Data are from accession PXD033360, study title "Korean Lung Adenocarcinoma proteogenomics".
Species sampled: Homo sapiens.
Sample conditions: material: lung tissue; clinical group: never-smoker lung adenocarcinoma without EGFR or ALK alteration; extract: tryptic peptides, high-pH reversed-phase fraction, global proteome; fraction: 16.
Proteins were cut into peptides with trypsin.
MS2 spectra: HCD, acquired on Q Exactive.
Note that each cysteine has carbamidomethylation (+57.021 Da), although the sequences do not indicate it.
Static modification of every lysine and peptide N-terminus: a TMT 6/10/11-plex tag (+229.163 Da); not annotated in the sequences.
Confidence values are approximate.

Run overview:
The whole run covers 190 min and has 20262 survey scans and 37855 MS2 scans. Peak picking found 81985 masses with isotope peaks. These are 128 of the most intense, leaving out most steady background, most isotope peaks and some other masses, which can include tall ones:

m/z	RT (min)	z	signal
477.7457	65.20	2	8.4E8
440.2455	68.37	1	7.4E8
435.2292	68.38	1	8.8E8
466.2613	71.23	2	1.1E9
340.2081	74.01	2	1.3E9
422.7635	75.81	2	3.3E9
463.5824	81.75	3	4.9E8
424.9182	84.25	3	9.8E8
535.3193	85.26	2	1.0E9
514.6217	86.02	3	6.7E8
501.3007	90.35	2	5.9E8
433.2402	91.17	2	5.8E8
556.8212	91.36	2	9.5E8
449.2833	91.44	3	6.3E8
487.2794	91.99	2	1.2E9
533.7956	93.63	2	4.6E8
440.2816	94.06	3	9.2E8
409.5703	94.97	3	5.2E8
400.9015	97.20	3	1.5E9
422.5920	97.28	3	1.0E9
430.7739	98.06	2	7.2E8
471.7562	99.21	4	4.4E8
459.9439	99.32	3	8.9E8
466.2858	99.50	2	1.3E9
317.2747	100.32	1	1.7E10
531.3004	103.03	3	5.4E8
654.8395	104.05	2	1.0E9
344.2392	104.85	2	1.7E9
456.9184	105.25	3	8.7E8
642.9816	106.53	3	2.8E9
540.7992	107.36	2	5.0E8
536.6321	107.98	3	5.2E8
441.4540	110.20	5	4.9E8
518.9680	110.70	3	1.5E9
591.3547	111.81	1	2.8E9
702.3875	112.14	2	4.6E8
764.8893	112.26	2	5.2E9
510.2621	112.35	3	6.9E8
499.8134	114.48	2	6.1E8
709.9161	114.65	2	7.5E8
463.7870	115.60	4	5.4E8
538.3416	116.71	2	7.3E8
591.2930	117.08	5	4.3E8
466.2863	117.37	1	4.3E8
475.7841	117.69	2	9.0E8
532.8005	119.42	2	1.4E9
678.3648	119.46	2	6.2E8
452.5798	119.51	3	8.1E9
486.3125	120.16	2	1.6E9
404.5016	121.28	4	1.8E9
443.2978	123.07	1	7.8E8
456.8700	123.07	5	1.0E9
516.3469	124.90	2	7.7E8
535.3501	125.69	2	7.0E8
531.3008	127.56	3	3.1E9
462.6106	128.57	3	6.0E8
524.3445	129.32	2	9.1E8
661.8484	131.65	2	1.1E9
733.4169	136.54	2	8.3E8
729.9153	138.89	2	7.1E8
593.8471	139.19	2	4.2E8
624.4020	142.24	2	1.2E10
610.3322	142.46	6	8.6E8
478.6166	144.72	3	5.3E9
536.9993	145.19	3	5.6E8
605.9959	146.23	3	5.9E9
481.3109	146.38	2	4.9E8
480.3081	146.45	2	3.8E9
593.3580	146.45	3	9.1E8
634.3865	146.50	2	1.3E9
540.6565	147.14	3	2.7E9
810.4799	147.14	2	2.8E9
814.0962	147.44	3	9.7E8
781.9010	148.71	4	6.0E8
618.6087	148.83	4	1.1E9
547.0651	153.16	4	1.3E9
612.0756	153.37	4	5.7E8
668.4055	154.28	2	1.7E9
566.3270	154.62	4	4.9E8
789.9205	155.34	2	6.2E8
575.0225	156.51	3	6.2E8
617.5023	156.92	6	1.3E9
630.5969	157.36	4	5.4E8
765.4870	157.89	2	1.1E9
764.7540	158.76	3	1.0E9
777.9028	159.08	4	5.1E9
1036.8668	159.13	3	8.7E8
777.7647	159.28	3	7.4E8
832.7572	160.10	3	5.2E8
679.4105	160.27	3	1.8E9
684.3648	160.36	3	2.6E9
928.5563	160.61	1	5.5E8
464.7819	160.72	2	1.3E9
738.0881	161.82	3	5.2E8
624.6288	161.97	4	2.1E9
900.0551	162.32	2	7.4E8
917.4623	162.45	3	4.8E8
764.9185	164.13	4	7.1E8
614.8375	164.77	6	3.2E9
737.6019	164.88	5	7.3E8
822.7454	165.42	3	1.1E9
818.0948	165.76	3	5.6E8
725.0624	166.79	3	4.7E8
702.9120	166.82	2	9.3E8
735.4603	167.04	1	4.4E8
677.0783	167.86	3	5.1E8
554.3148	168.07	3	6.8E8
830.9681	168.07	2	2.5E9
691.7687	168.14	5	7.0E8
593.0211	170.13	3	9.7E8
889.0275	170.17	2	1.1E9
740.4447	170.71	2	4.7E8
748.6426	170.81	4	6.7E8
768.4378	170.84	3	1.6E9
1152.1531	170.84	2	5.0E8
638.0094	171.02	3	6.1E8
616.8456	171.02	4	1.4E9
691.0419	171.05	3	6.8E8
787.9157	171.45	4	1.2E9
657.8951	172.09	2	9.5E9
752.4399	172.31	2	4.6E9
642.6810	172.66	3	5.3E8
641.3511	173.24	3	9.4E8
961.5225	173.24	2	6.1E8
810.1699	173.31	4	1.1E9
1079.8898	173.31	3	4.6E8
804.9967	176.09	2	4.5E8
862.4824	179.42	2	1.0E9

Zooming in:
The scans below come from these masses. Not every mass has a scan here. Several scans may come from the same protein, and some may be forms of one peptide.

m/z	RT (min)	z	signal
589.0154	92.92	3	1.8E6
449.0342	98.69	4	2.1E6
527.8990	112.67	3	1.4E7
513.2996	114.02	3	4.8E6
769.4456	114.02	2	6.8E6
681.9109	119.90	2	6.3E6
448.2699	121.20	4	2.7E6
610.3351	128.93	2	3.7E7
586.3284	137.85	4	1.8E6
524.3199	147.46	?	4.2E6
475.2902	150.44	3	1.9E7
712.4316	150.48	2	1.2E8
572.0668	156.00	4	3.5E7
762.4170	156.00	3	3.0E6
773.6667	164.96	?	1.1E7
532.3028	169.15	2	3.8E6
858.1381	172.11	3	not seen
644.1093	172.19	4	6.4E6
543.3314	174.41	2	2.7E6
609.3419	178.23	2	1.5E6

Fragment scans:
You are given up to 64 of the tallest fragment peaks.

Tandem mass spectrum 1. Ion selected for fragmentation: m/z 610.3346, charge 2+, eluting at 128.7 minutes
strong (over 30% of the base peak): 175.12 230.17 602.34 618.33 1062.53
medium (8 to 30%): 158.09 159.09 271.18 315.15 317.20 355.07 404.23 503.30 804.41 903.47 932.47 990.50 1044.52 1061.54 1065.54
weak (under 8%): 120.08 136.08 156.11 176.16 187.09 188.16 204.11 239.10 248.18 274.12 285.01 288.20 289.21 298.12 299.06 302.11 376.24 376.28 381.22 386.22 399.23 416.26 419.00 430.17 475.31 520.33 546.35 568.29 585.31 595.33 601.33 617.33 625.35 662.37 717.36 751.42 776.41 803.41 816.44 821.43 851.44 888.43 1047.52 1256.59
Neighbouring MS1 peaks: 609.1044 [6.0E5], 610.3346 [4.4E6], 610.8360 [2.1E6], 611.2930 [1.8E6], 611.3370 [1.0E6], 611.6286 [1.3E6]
Possible identities:
1) SSVDWQIR (99%)
Marked peaks: y1 = 175.12 | y2 = 288.20 | y3 = 416.26 | y4 = 602.34 | y5 = 717.36 | y6 = 816.44 | y7 = 903.47 | b1 = 317.20 | b2 = 404.23 | b3 = 503.30 | b4 = 618.33 | b5 = 804.41 | b6 = 932.47 | y1-NH3 = 158.09 | y2-NH3 = 271.18 | y3-NH3 = 399.23 | y4-NH3 = 585.31 | b2-H2O = 386.22 | a1 = 289.21 | a2 = 376.24 | a3 = 475.31 | a5 = 776.41 | precursor-H2O++ = 601.33 | DW-CO internal = 274.12 | DW internal = 302.11 | WQ internal = 315.15 | DWQ internal = 430.17 | imm W = 159.09 | tag ion = 230.17

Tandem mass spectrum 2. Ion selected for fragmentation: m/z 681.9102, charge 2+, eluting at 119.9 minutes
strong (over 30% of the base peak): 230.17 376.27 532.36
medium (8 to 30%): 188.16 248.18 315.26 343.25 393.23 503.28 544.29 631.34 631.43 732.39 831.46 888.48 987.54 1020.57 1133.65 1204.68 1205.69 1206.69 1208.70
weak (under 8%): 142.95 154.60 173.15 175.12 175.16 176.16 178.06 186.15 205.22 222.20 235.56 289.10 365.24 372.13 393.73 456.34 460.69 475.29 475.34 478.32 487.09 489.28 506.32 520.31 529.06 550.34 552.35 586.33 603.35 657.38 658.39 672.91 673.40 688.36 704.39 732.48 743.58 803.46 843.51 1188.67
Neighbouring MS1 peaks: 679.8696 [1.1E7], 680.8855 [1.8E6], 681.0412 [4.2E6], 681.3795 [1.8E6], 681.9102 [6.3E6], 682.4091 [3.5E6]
Possible identities:
1) ICQTVGVK (99%)
Marked peaks: y1 = 376.27 | y2 = 475.34 | y3 = 532.36 | y4 = 631.43 | y5 = 732.48 | y7 = 1020.57 | b1 = 343.25 | b2 = 503.28 | b3 = 631.34 | b4 = 732.39 | b5 = 831.46 | b6 = 888.48 | b7 = 987.54 | y6-NH3 = 843.51 | a1 = 315.26 | a2 = 475.29 | a3 = 603.35 | a4 = 704.39 | a5 = 803.46 | precursor-H2O++ = 672.91 | precursor-NH3++ = 673.40 | CQ internal = 289.10 | tag ion = 230.17

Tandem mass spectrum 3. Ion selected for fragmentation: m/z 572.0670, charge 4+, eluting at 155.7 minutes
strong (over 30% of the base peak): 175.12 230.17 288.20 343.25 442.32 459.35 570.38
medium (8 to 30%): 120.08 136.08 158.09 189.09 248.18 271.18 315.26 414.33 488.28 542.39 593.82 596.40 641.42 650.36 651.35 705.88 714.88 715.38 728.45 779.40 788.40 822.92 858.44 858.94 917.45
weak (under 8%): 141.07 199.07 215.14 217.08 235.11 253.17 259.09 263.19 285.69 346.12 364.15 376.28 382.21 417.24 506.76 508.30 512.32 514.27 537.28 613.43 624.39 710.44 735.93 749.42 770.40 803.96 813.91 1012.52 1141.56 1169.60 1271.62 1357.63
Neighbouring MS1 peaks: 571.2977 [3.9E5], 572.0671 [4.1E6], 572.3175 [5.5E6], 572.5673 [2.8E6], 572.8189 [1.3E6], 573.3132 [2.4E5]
Possible identities:
1) LVQASEELLREHYAELR (99%)
Marked peaks: y1 = 175.12 | y2 = 288.20 | y3 = 417.24 | y4 = 488.28 | y5 = 651.35 | y6 = 788.40 | y7 = 917.45 | y8++ = 537.28 | y9++ = 593.82 | y10++ = 650.36 | y11++ = 714.88 | y12++ = 779.40 | y13++ = 822.92 | y14++ = 858.44 | b1 = 343.25 | b2 = 442.32 | b3 = 570.38 | b4 = 641.42 | b5 = 728.45 | b11++ = 749.42 | y1-NH3 = 158.09 | y2-NH3 = 271.18 | y6-H2O = 770.40 | y9-NH3 = 1169.60 | y11-H2O++ = 705.88 | y13-H2O++ = 813.91 | b4-NH3 = 624.39 | b5-H2O = 710.44 | a1 = 315.26 | a2 = 414.33 | a3 = 542.39 | a4 = 613.43 | SE-CO internal = 189.09 | SE-H2O internal = 199.07 | SE internal = 217.08 | YA internal = 235.11 | EE internal = 259.09 | SEE internal = 346.12 | YAE internal = 364.15 | ELLR internal = 512.32 | imm Y = 136.08 | tag ion = 230.17 | y11++ isotope = 715.38 | y14++ isotope = 858.94

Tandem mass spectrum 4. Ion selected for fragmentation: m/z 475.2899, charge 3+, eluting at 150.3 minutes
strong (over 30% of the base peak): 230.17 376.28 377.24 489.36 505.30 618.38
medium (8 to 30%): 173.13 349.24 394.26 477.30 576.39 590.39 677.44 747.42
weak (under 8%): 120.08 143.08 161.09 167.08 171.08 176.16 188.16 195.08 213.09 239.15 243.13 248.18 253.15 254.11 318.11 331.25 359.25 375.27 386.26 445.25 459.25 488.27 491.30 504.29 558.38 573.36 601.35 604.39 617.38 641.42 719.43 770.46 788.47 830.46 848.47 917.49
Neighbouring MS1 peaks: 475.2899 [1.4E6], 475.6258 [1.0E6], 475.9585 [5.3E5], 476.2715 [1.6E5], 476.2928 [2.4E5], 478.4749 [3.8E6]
Possible identities:
1) FQLETSLK (99%)
Marked peaks: y1 = 376.28 | y2 = 489.36 | y3 = 576.39 | y4 = 677.44 | b1 = 377.24 | b2 = 505.30 | b3 = 618.38 | b4 = 747.42 | b5 = 848.47 | y1-NH3 = 359.25 | y3-H2O = 558.38 | y5-H2O = 788.47 | b2-NH3 = 488.27 | b3-NH3 = 601.35 | b5-H2O = 830.46 | b6-H2O = 917.49 | a1 = 349.24 | a2 = 477.30 | a3 = 590.39 | a4 = 719.43 | LE internal = 243.13 | imm F = 120.08 | tag ion = 230.17

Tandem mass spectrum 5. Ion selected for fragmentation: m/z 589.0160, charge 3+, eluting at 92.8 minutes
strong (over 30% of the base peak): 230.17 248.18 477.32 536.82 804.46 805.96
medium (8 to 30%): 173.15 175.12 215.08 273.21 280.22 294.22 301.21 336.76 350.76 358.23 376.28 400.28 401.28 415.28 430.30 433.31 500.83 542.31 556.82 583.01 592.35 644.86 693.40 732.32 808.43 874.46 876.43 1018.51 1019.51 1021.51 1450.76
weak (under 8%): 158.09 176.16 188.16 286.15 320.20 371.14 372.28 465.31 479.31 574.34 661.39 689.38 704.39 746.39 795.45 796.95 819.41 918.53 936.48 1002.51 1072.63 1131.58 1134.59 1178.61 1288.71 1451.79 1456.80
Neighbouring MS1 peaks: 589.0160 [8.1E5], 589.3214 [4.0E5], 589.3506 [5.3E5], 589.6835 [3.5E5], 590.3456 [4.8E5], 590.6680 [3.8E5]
Possible identities:
1) KIEQDTDTK (99%)
Marked peaks: y1 = 376.28 | y2 = 477.32 | y3 = 592.35 | y4 = 693.40 | y5 = 808.43 | y6 = 936.48 | y8 = 1178.61 | b1++ = 294.22 | b2++ = 350.76 | b3++ = 415.28 | b4++ = 479.31 | b5 = 1072.63 | b5++ = 536.82 | b7 = 1288.71 | b7++ = 644.86 | y3-H2O = 574.34 | precursor-H2O+++ = 583.01 | tag ion = 230.17

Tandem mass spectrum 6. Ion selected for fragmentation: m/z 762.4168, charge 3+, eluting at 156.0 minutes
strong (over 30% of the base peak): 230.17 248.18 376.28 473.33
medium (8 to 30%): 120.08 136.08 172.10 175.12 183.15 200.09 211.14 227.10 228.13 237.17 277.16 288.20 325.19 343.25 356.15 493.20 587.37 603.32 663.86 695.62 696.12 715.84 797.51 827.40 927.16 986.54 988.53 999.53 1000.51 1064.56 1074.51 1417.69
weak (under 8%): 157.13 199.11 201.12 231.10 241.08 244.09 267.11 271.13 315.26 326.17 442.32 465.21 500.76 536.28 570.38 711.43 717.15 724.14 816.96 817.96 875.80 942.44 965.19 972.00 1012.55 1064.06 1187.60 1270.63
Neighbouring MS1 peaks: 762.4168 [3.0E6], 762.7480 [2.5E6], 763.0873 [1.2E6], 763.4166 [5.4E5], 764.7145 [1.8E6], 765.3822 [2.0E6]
The same neutral mass as scan 3, in a different charge state and at about the same time. Shared peaks include scan 3's b1, b2, b3, y1 and y2.
Possible identities:
1) LVQASEELLREHYAELR (90%)
Marked peaks: y1 = 175.12 | y2 = 288.20 | y16++ = 972.00 | b1 = 343.25 | b2 = 442.32 | b3 = 570.38 | b7 = 986.54 | b12++ = 817.96 | b15++ = 999.53 | b5-NH3 = 711.43 | a1 = 315.26 | imm Y = 136.08 | tag ion = 230.17

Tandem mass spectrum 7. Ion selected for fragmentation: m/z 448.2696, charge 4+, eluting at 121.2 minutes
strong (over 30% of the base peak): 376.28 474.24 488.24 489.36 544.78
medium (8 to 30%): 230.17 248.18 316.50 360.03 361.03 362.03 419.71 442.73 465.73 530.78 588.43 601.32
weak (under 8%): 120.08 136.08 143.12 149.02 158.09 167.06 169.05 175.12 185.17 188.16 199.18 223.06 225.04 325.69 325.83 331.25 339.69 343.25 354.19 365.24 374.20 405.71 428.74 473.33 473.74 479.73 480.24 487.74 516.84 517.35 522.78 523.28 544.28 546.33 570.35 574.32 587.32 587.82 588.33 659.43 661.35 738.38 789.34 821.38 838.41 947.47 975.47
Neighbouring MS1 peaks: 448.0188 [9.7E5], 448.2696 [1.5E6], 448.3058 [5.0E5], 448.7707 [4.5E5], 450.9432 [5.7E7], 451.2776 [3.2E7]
Possible identities:
1) YRECHLLVLK with an M+1 precursor (99%)
Marked peaks: y1 = 376.28 | y2 = 489.36 | y3 = 588.43 | b3++ = 339.69 | b4 = 838.41 | b4++ = 419.71 | b5 = 975.47 | b5++ = 488.24 | b5+++ = 325.83 | b6++ = 544.78 | b7++ = 601.32 | b3-NH3 = 661.35 | b4-NH3 = 821.38 | b5-NH3++ = 479.73 | a1 = 365.24 | a5 = 947.47 | imm Y = 136.08 | tag ion = 230.17

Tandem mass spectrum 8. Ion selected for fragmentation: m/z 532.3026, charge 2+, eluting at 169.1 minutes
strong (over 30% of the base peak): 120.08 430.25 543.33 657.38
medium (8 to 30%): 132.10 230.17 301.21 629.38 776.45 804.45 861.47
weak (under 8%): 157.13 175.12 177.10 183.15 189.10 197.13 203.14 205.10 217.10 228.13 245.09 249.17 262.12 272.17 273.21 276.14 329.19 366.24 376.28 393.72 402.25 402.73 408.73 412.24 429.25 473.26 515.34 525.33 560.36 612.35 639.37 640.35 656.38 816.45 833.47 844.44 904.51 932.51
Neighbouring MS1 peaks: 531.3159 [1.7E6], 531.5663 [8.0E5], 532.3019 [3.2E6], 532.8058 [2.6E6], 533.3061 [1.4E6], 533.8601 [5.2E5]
Possible identities:
1) AELNFGAI (99%)
Marked peaks: y1 = 132.10 | y2 = 203.14 | b1 = 301.21 | b2 = 430.25 | b3 = 543.33 | b4 = 657.38 | b5 = 804.45 | b6 = 861.47 | b7 = 932.51 | b2-H2O = 412.24 | b3-H2O = 525.33 | b4-H2O = 639.37 | b4-NH3 = 640.35 | b6-NH3 = 844.44 | a1 = 273.21 | a2 = 402.25 | a3 = 515.34 | a4 = 629.38 | a5 = 776.45 | a6 = 833.47 | a7 = 904.51 | FG-CO internal = 177.10 | FG internal = 205.10 | LN internal = 228.13 | NF internal = 262.12 | FGA internal = 276.14 | imm F = 120.08 | tag ion = 230.17

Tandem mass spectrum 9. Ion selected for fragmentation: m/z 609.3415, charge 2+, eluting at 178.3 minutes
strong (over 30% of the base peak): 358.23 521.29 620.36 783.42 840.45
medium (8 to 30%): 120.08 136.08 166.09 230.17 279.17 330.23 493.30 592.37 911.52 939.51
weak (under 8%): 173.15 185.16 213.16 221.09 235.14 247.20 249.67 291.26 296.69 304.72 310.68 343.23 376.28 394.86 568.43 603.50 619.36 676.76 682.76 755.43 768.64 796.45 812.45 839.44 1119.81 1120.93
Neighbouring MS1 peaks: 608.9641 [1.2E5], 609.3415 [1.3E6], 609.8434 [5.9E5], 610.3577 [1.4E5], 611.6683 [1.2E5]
Possible identities:
1) QYVYGVLF (99%)
Marked peaks: y1 = 166.09 | y2 = 279.17 | b1 = 358.23 | b2 = 521.29 | b3 = 620.36 | b4 = 783.42 | b5 = 840.45 | b6 = 939.51 | a1 = 330.23 | a2 = 493.30 | a3 = 592.37 | a4 = 755.43 | a5 = 812.45 | a6 = 911.52 | VL-CO internal = 185.16 | VL internal = 213.16 | YG internal = 221.09 | imm F = 120.08 | imm Y = 136.08 | tag ion = 230.17

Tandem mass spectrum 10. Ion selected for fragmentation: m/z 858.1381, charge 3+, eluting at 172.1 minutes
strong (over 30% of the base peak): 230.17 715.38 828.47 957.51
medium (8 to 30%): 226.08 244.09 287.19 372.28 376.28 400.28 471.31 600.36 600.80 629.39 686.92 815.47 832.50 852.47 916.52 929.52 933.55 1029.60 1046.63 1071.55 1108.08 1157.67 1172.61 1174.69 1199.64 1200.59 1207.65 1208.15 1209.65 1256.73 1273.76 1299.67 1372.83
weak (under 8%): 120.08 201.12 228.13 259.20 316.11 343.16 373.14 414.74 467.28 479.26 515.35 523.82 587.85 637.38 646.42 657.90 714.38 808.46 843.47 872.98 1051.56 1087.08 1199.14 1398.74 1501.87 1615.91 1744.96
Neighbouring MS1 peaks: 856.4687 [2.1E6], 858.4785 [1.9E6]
Possible identities:
1) GLAEDIENEVVQITWNRK (90%)
Marked peaks: y1 = 376.28 | y3 = 646.42 | y4 = 832.50 | y5 = 933.55 | y5++ = 467.28 | y6 = 1046.63 | y6++ = 523.82 | y7 = 1174.69 | y7++ = 587.85 | y8 = 1273.76 | y8++ = 637.38 | y9 = 1372.83 | y9++ = 686.92 | y10 = 1501.87 | y11 = 1615.91 | y11++ = 808.46 | y12 = 1744.96 | y12++ = 872.98 | y13++ = 929.52 | y15++ = 1051.56 | y16++ = 1087.08 | b1 = 287.19 | b2 = 400.28 | b3 = 471.31 | b4 = 600.36 | b5 = 715.38 | b6 = 828.47 | b7 = 957.51 | b8 = 1071.55 | b9 = 1200.59 | b10 = 1299.67 | b11 = 1398.74 | y2-NH3 = 515.35 | y3-NH3 = 629.39 | y4-NH3 = 815.47 | y5-NH3 = 916.52 | y6-NH3 = 1029.60 | y7-NH3 = 1157.67 | y8-NH3 = 1256.73 | a1 = 259.20 | a2 = 372.28 | precursor-NH3+++ = 852.47 | EN-H2O internal = 226.08 | VQ internal = 228.13 | EN internal = 244.09 | AED internal = 316.11 | NEV internal = 343.16 | ENE internal = 373.14 | tag ion = 230.17

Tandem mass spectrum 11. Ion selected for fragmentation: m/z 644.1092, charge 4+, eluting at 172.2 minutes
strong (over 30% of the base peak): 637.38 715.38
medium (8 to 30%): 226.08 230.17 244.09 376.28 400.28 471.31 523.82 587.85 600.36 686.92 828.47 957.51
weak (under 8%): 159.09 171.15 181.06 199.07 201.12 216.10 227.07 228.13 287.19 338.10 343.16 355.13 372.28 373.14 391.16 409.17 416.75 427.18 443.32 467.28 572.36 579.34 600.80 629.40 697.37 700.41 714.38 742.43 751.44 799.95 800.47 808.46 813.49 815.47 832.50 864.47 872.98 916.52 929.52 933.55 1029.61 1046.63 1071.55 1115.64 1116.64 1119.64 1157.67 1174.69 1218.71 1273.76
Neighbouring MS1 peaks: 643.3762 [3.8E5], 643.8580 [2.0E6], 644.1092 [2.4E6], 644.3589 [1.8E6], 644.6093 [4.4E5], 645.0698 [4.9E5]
Possible identities:
1) GLAEDIENEVVQITWNRK with an M+1 precursor (99%)
Marked peaks: y1 = 376.28 | y4 = 832.50 | y4++ = 416.75 | y5 = 933.55 | y5++ = 467.28 | y6 = 1046.63 | y6++ = 523.82 | y7 = 1174.69 | y7++ = 587.85 | y8 = 1273.76 | y8++ = 637.38 | y9++ = 686.92 | y10++ = 751.44 | y11++ = 808.46 | y12++ = 872.98 | y13++ = 929.52 | b1 = 287.19 | b2 = 400.28 | b3 = 471.31 | b4 = 600.36 | b5 = 715.38 | b6 = 828.47 | b7 = 957.51 | b8 = 1071.55 | y3-NH3 = 629.40 | y4-NH3 = 815.47 | y5-NH3 = 916.52 | y6-NH3 = 1029.61 | y7-NH3 = 1157.67 | y7-NH3++ = 579.34 | y10-H2O++ = 742.43 | y11-NH3++ = 799.95 | y12-NH3++ = 864.47 | b5-H2O = 697.37 | a2 = 372.28 | a3 = 443.32 | a4 = 572.36 | a6 = 800.47 | EN-CO internal = 216.10 | EN-H2O internal = 226.08 | VQ internal = 228.13 | EN internal = 244.09 | NEV internal = 343.16 | ENE-H2O internal = 355.13 | ENE internal = 373.14 | imm W = 159.09 | tag ion = 230.17

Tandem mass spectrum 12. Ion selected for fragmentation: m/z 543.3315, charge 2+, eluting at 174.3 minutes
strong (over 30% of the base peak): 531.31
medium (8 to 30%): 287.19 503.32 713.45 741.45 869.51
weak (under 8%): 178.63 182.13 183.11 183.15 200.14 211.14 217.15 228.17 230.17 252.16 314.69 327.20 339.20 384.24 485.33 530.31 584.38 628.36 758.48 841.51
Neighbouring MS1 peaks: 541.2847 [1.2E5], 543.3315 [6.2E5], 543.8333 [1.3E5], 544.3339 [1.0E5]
Possible identities:
1) GPFPLQVV (99%)
Marked peaks: y2 = 217.15 | b1 = 287.19 | b2 = 384.24 | b3 = 531.31 | b4 = 628.36 | b5 = 741.45 | b6 = 869.51 | y3-H2O = 327.20 | a3 = 503.32 | a5 = 713.45 | a6 = 841.51 | PL-CO internal = 183.15 | PL internal = 211.14 | PLQ internal = 339.20 | tag ion = 230.17

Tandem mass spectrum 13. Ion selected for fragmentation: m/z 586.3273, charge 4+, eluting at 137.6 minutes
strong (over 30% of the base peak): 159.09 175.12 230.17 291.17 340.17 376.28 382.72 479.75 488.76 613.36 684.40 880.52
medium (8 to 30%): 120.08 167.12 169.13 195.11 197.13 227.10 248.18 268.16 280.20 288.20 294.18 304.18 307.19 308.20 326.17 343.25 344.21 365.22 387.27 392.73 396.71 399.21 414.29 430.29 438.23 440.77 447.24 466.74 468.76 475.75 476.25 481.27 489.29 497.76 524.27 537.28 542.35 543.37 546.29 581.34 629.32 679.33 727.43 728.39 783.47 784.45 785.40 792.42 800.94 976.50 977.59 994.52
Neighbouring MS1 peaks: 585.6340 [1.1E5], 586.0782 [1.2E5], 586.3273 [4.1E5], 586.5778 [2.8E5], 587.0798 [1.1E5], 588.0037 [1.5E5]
Possible identities:
1) NHM(ox)DITTPPLPPVAPEVLR (90%)
Marked peaks: y1 = 175.12 | y2 = 288.20 | y3 = 387.27 | y5 = 613.36 | y5++ = 307.19 | y6 = 684.40 | y7 = 783.47 | y8 = 880.52 | y8++ = 440.77 | y9 = 977.59 | y9++ = 489.29 | b1 = 344.21 | b2 = 481.27 | b4-CH4SO = 679.33 | b5-CH4SO = 792.42 | b7-CH4SO = 994.52 | PVA internal = 268.16 | PPV internal = 294.18 | PPL internal = 308.20 | PEV internal = 326.17 | PPVA internal = 365.22 | tag ion = 230.17
Looks chimeric with: LAQANGWGVMVSHR (3+), giving y3 = 399.21 | b2 = 414.29 | b3 = 542.35 | y5 = 629.32 | b5 = 727.43 | y6 = 728.39 | b6 = 784.45

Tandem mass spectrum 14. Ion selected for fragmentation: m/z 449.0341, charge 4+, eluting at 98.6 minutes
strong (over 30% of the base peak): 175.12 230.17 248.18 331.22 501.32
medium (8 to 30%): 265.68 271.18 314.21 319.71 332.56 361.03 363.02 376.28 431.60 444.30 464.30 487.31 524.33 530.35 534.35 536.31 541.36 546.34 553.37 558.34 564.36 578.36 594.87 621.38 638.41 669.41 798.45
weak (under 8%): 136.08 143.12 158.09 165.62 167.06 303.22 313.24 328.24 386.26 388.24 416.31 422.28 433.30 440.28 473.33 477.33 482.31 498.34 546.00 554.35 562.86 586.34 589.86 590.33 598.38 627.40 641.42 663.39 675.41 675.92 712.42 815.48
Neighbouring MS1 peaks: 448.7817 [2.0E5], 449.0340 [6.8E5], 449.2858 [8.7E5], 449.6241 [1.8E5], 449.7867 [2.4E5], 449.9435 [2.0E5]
Possible identities:
1) TLGPAEKPPLRR (99%)
Marked peaks: y1 = 175.12 | y4 = 541.36 | y4++ = 271.18 | y5 = 638.41 | y5++ = 319.71 | y6++ = 498.34 | y6+++ = 332.56 | y7++ = 562.86 | y9+++ = 431.60 | b1 = 331.22 | b2 = 444.30 | b3 = 501.32 | b4 = 598.38 | b5 = 669.41 | b6 = 798.45 | b7++ = 578.36 | b9++ = 675.41 | y1-NH3 = 158.09 | y4-NH3 = 524.33 | y5-NH3 = 621.38 | y7-NH3++ = 554.35 | y8-NH3++ = 589.86 | a1 = 303.22 | a2 = 416.31 | a3 = 473.33 | a5 = 641.42 | PPLR internal = 464.30 | EK internal = 487.31 | AEK internal = 558.34 | tag ion = 230.17 | b9++ isotope = 675.92

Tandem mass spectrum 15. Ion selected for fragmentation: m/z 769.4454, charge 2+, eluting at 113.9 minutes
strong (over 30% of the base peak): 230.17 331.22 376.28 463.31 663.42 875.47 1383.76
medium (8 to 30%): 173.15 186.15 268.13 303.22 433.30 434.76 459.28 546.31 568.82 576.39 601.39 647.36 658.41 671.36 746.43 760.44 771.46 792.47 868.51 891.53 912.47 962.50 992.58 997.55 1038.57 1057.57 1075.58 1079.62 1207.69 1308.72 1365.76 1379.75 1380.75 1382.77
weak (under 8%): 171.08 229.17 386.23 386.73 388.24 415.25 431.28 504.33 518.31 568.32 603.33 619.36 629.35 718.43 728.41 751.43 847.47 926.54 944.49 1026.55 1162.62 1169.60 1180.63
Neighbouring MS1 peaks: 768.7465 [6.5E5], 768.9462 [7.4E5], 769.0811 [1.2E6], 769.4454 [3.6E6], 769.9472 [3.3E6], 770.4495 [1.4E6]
Possible identities:
1) TQSTVESLSK (99%)
Marked peaks: y1 = 376.28 | y2 = 463.31 | y3 = 576.39 | y4 = 663.42 | y5 = 792.47 | y6 = 891.53 | y7 = 992.58 | y8 = 1079.62 | b1 = 331.22 | b2 = 459.28 | b3 = 546.31 | b4 = 647.36 | b5 = 746.43 | b6 = 875.47 | b7 = 962.50 | b8 = 1075.58 | b9 = 1162.62 | b4-H2O = 629.35 | b5-H2O = 728.41 | b7-H2O = 944.49 | b8-H2O = 1057.57 | a1 = 303.22 | a2 = 431.28 | a3 = 518.31 | a4 = 619.36 | a5 = 718.43 | a6 = 847.47 | precursor-H2O++ = 760.44 | tag ion = 230.17

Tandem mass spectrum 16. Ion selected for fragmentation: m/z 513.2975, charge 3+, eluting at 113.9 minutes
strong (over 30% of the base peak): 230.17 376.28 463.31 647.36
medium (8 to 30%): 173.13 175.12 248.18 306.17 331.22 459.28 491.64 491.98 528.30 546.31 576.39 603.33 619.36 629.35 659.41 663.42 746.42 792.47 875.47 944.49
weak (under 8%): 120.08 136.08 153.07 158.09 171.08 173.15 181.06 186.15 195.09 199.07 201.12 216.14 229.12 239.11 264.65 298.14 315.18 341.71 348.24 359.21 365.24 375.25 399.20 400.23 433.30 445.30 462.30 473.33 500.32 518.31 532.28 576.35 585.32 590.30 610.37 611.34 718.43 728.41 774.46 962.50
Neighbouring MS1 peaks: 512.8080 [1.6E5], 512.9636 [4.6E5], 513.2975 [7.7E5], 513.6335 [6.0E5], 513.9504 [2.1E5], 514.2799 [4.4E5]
The same neutral mass as scan 15, in a different charge state and at about the same time. Shared peaks include that scan's b5, b6, b7, y1, y2, y3, y4 and y5.
Possible identities:
1) TQSTVESLSK (99%)
Marked peaks: y1 = 376.28 | y2 = 463.31 | y3 = 576.39 | y4 = 663.42 | y5 = 792.47 | b1 = 331.22 | b2 = 459.28 | b3 = 546.31 | b4 = 647.36 | b5 = 746.42 | b6 = 875.47 | b7 = 962.50 | y2-H2O = 445.30 | y5-H2O = 774.46 | b3-H2O = 528.30 | b4-H2O = 629.35 | b5-H2O = 728.41 | b7-H2O = 944.49 | a3 = 518.31 | a4 = 619.36 | a5 = 718.43 | TV-CO internal = 173.13 | TV internal = 201.12 | VE internal = 229.12 | tag ion = 230.17

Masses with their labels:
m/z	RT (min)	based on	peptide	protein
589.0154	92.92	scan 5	KIEQDTDTK	IGF2BP3
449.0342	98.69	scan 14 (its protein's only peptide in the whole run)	TLGPAEKPPLRR	RCSD1 (rests on one peptide)
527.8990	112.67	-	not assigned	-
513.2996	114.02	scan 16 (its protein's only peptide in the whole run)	TQSTVESLSK	GK3 (or a close relative) (rests on one peptide)
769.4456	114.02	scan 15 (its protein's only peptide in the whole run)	TQSTVESLSK	GK3 (or a close relative) (rests on one peptide)
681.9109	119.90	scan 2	ICQTVGVK	TBCD
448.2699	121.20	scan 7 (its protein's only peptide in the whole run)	YRECHLLVLK with an M+1 precursor	CNOT1 (rests on one peptide)
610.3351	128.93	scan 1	SSVDWQIR	ASL
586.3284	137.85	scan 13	NHM(ox)DITTPPLPPVAPEVLR	FAM120A
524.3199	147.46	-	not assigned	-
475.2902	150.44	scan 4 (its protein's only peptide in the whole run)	FQLETSLK	AKR7A3 (rests on one peptide)
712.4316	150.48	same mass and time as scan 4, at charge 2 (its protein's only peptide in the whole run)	FQLETSLK	AKR7A3 (rests on one peptide)
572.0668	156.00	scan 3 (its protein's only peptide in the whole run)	LVQASEELLREHYAELR	NME3 (rests on one peptide)
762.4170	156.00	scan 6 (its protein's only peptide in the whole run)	LVQASEELLREHYAELR	NME3 (rests on one peptide)
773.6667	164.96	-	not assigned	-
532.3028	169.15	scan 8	AELNFGAI	ASL
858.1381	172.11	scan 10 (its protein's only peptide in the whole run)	GLAEDIENEVVQITWNRK	EFTUD2 (rests on one peptide)
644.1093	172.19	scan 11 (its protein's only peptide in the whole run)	GLAEDIENEVVQITWNRK with an M+1 precursor	EFTUD2 (rests on one peptide)
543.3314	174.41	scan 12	GPFPLQVV	FAM120A
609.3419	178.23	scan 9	QYVYGVLF	FAM120A (or a close relative)

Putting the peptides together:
- Scans 1 and 8: 2 peptides of Argininosuccinate lyase (ASL, P04424). These scans cover residues 218-225 and 446-453 of its 464 residues.
- Scans 9, 12 and 13: 3 peptides of Constitutive coactivator of PPAR-gamma-like protein 1 (FAM120A, Q9NZB2). These scans cover residues 539-557, 607-614 and 968-975 of its 1118 residues. 1 of the peptides could also come from a close relative.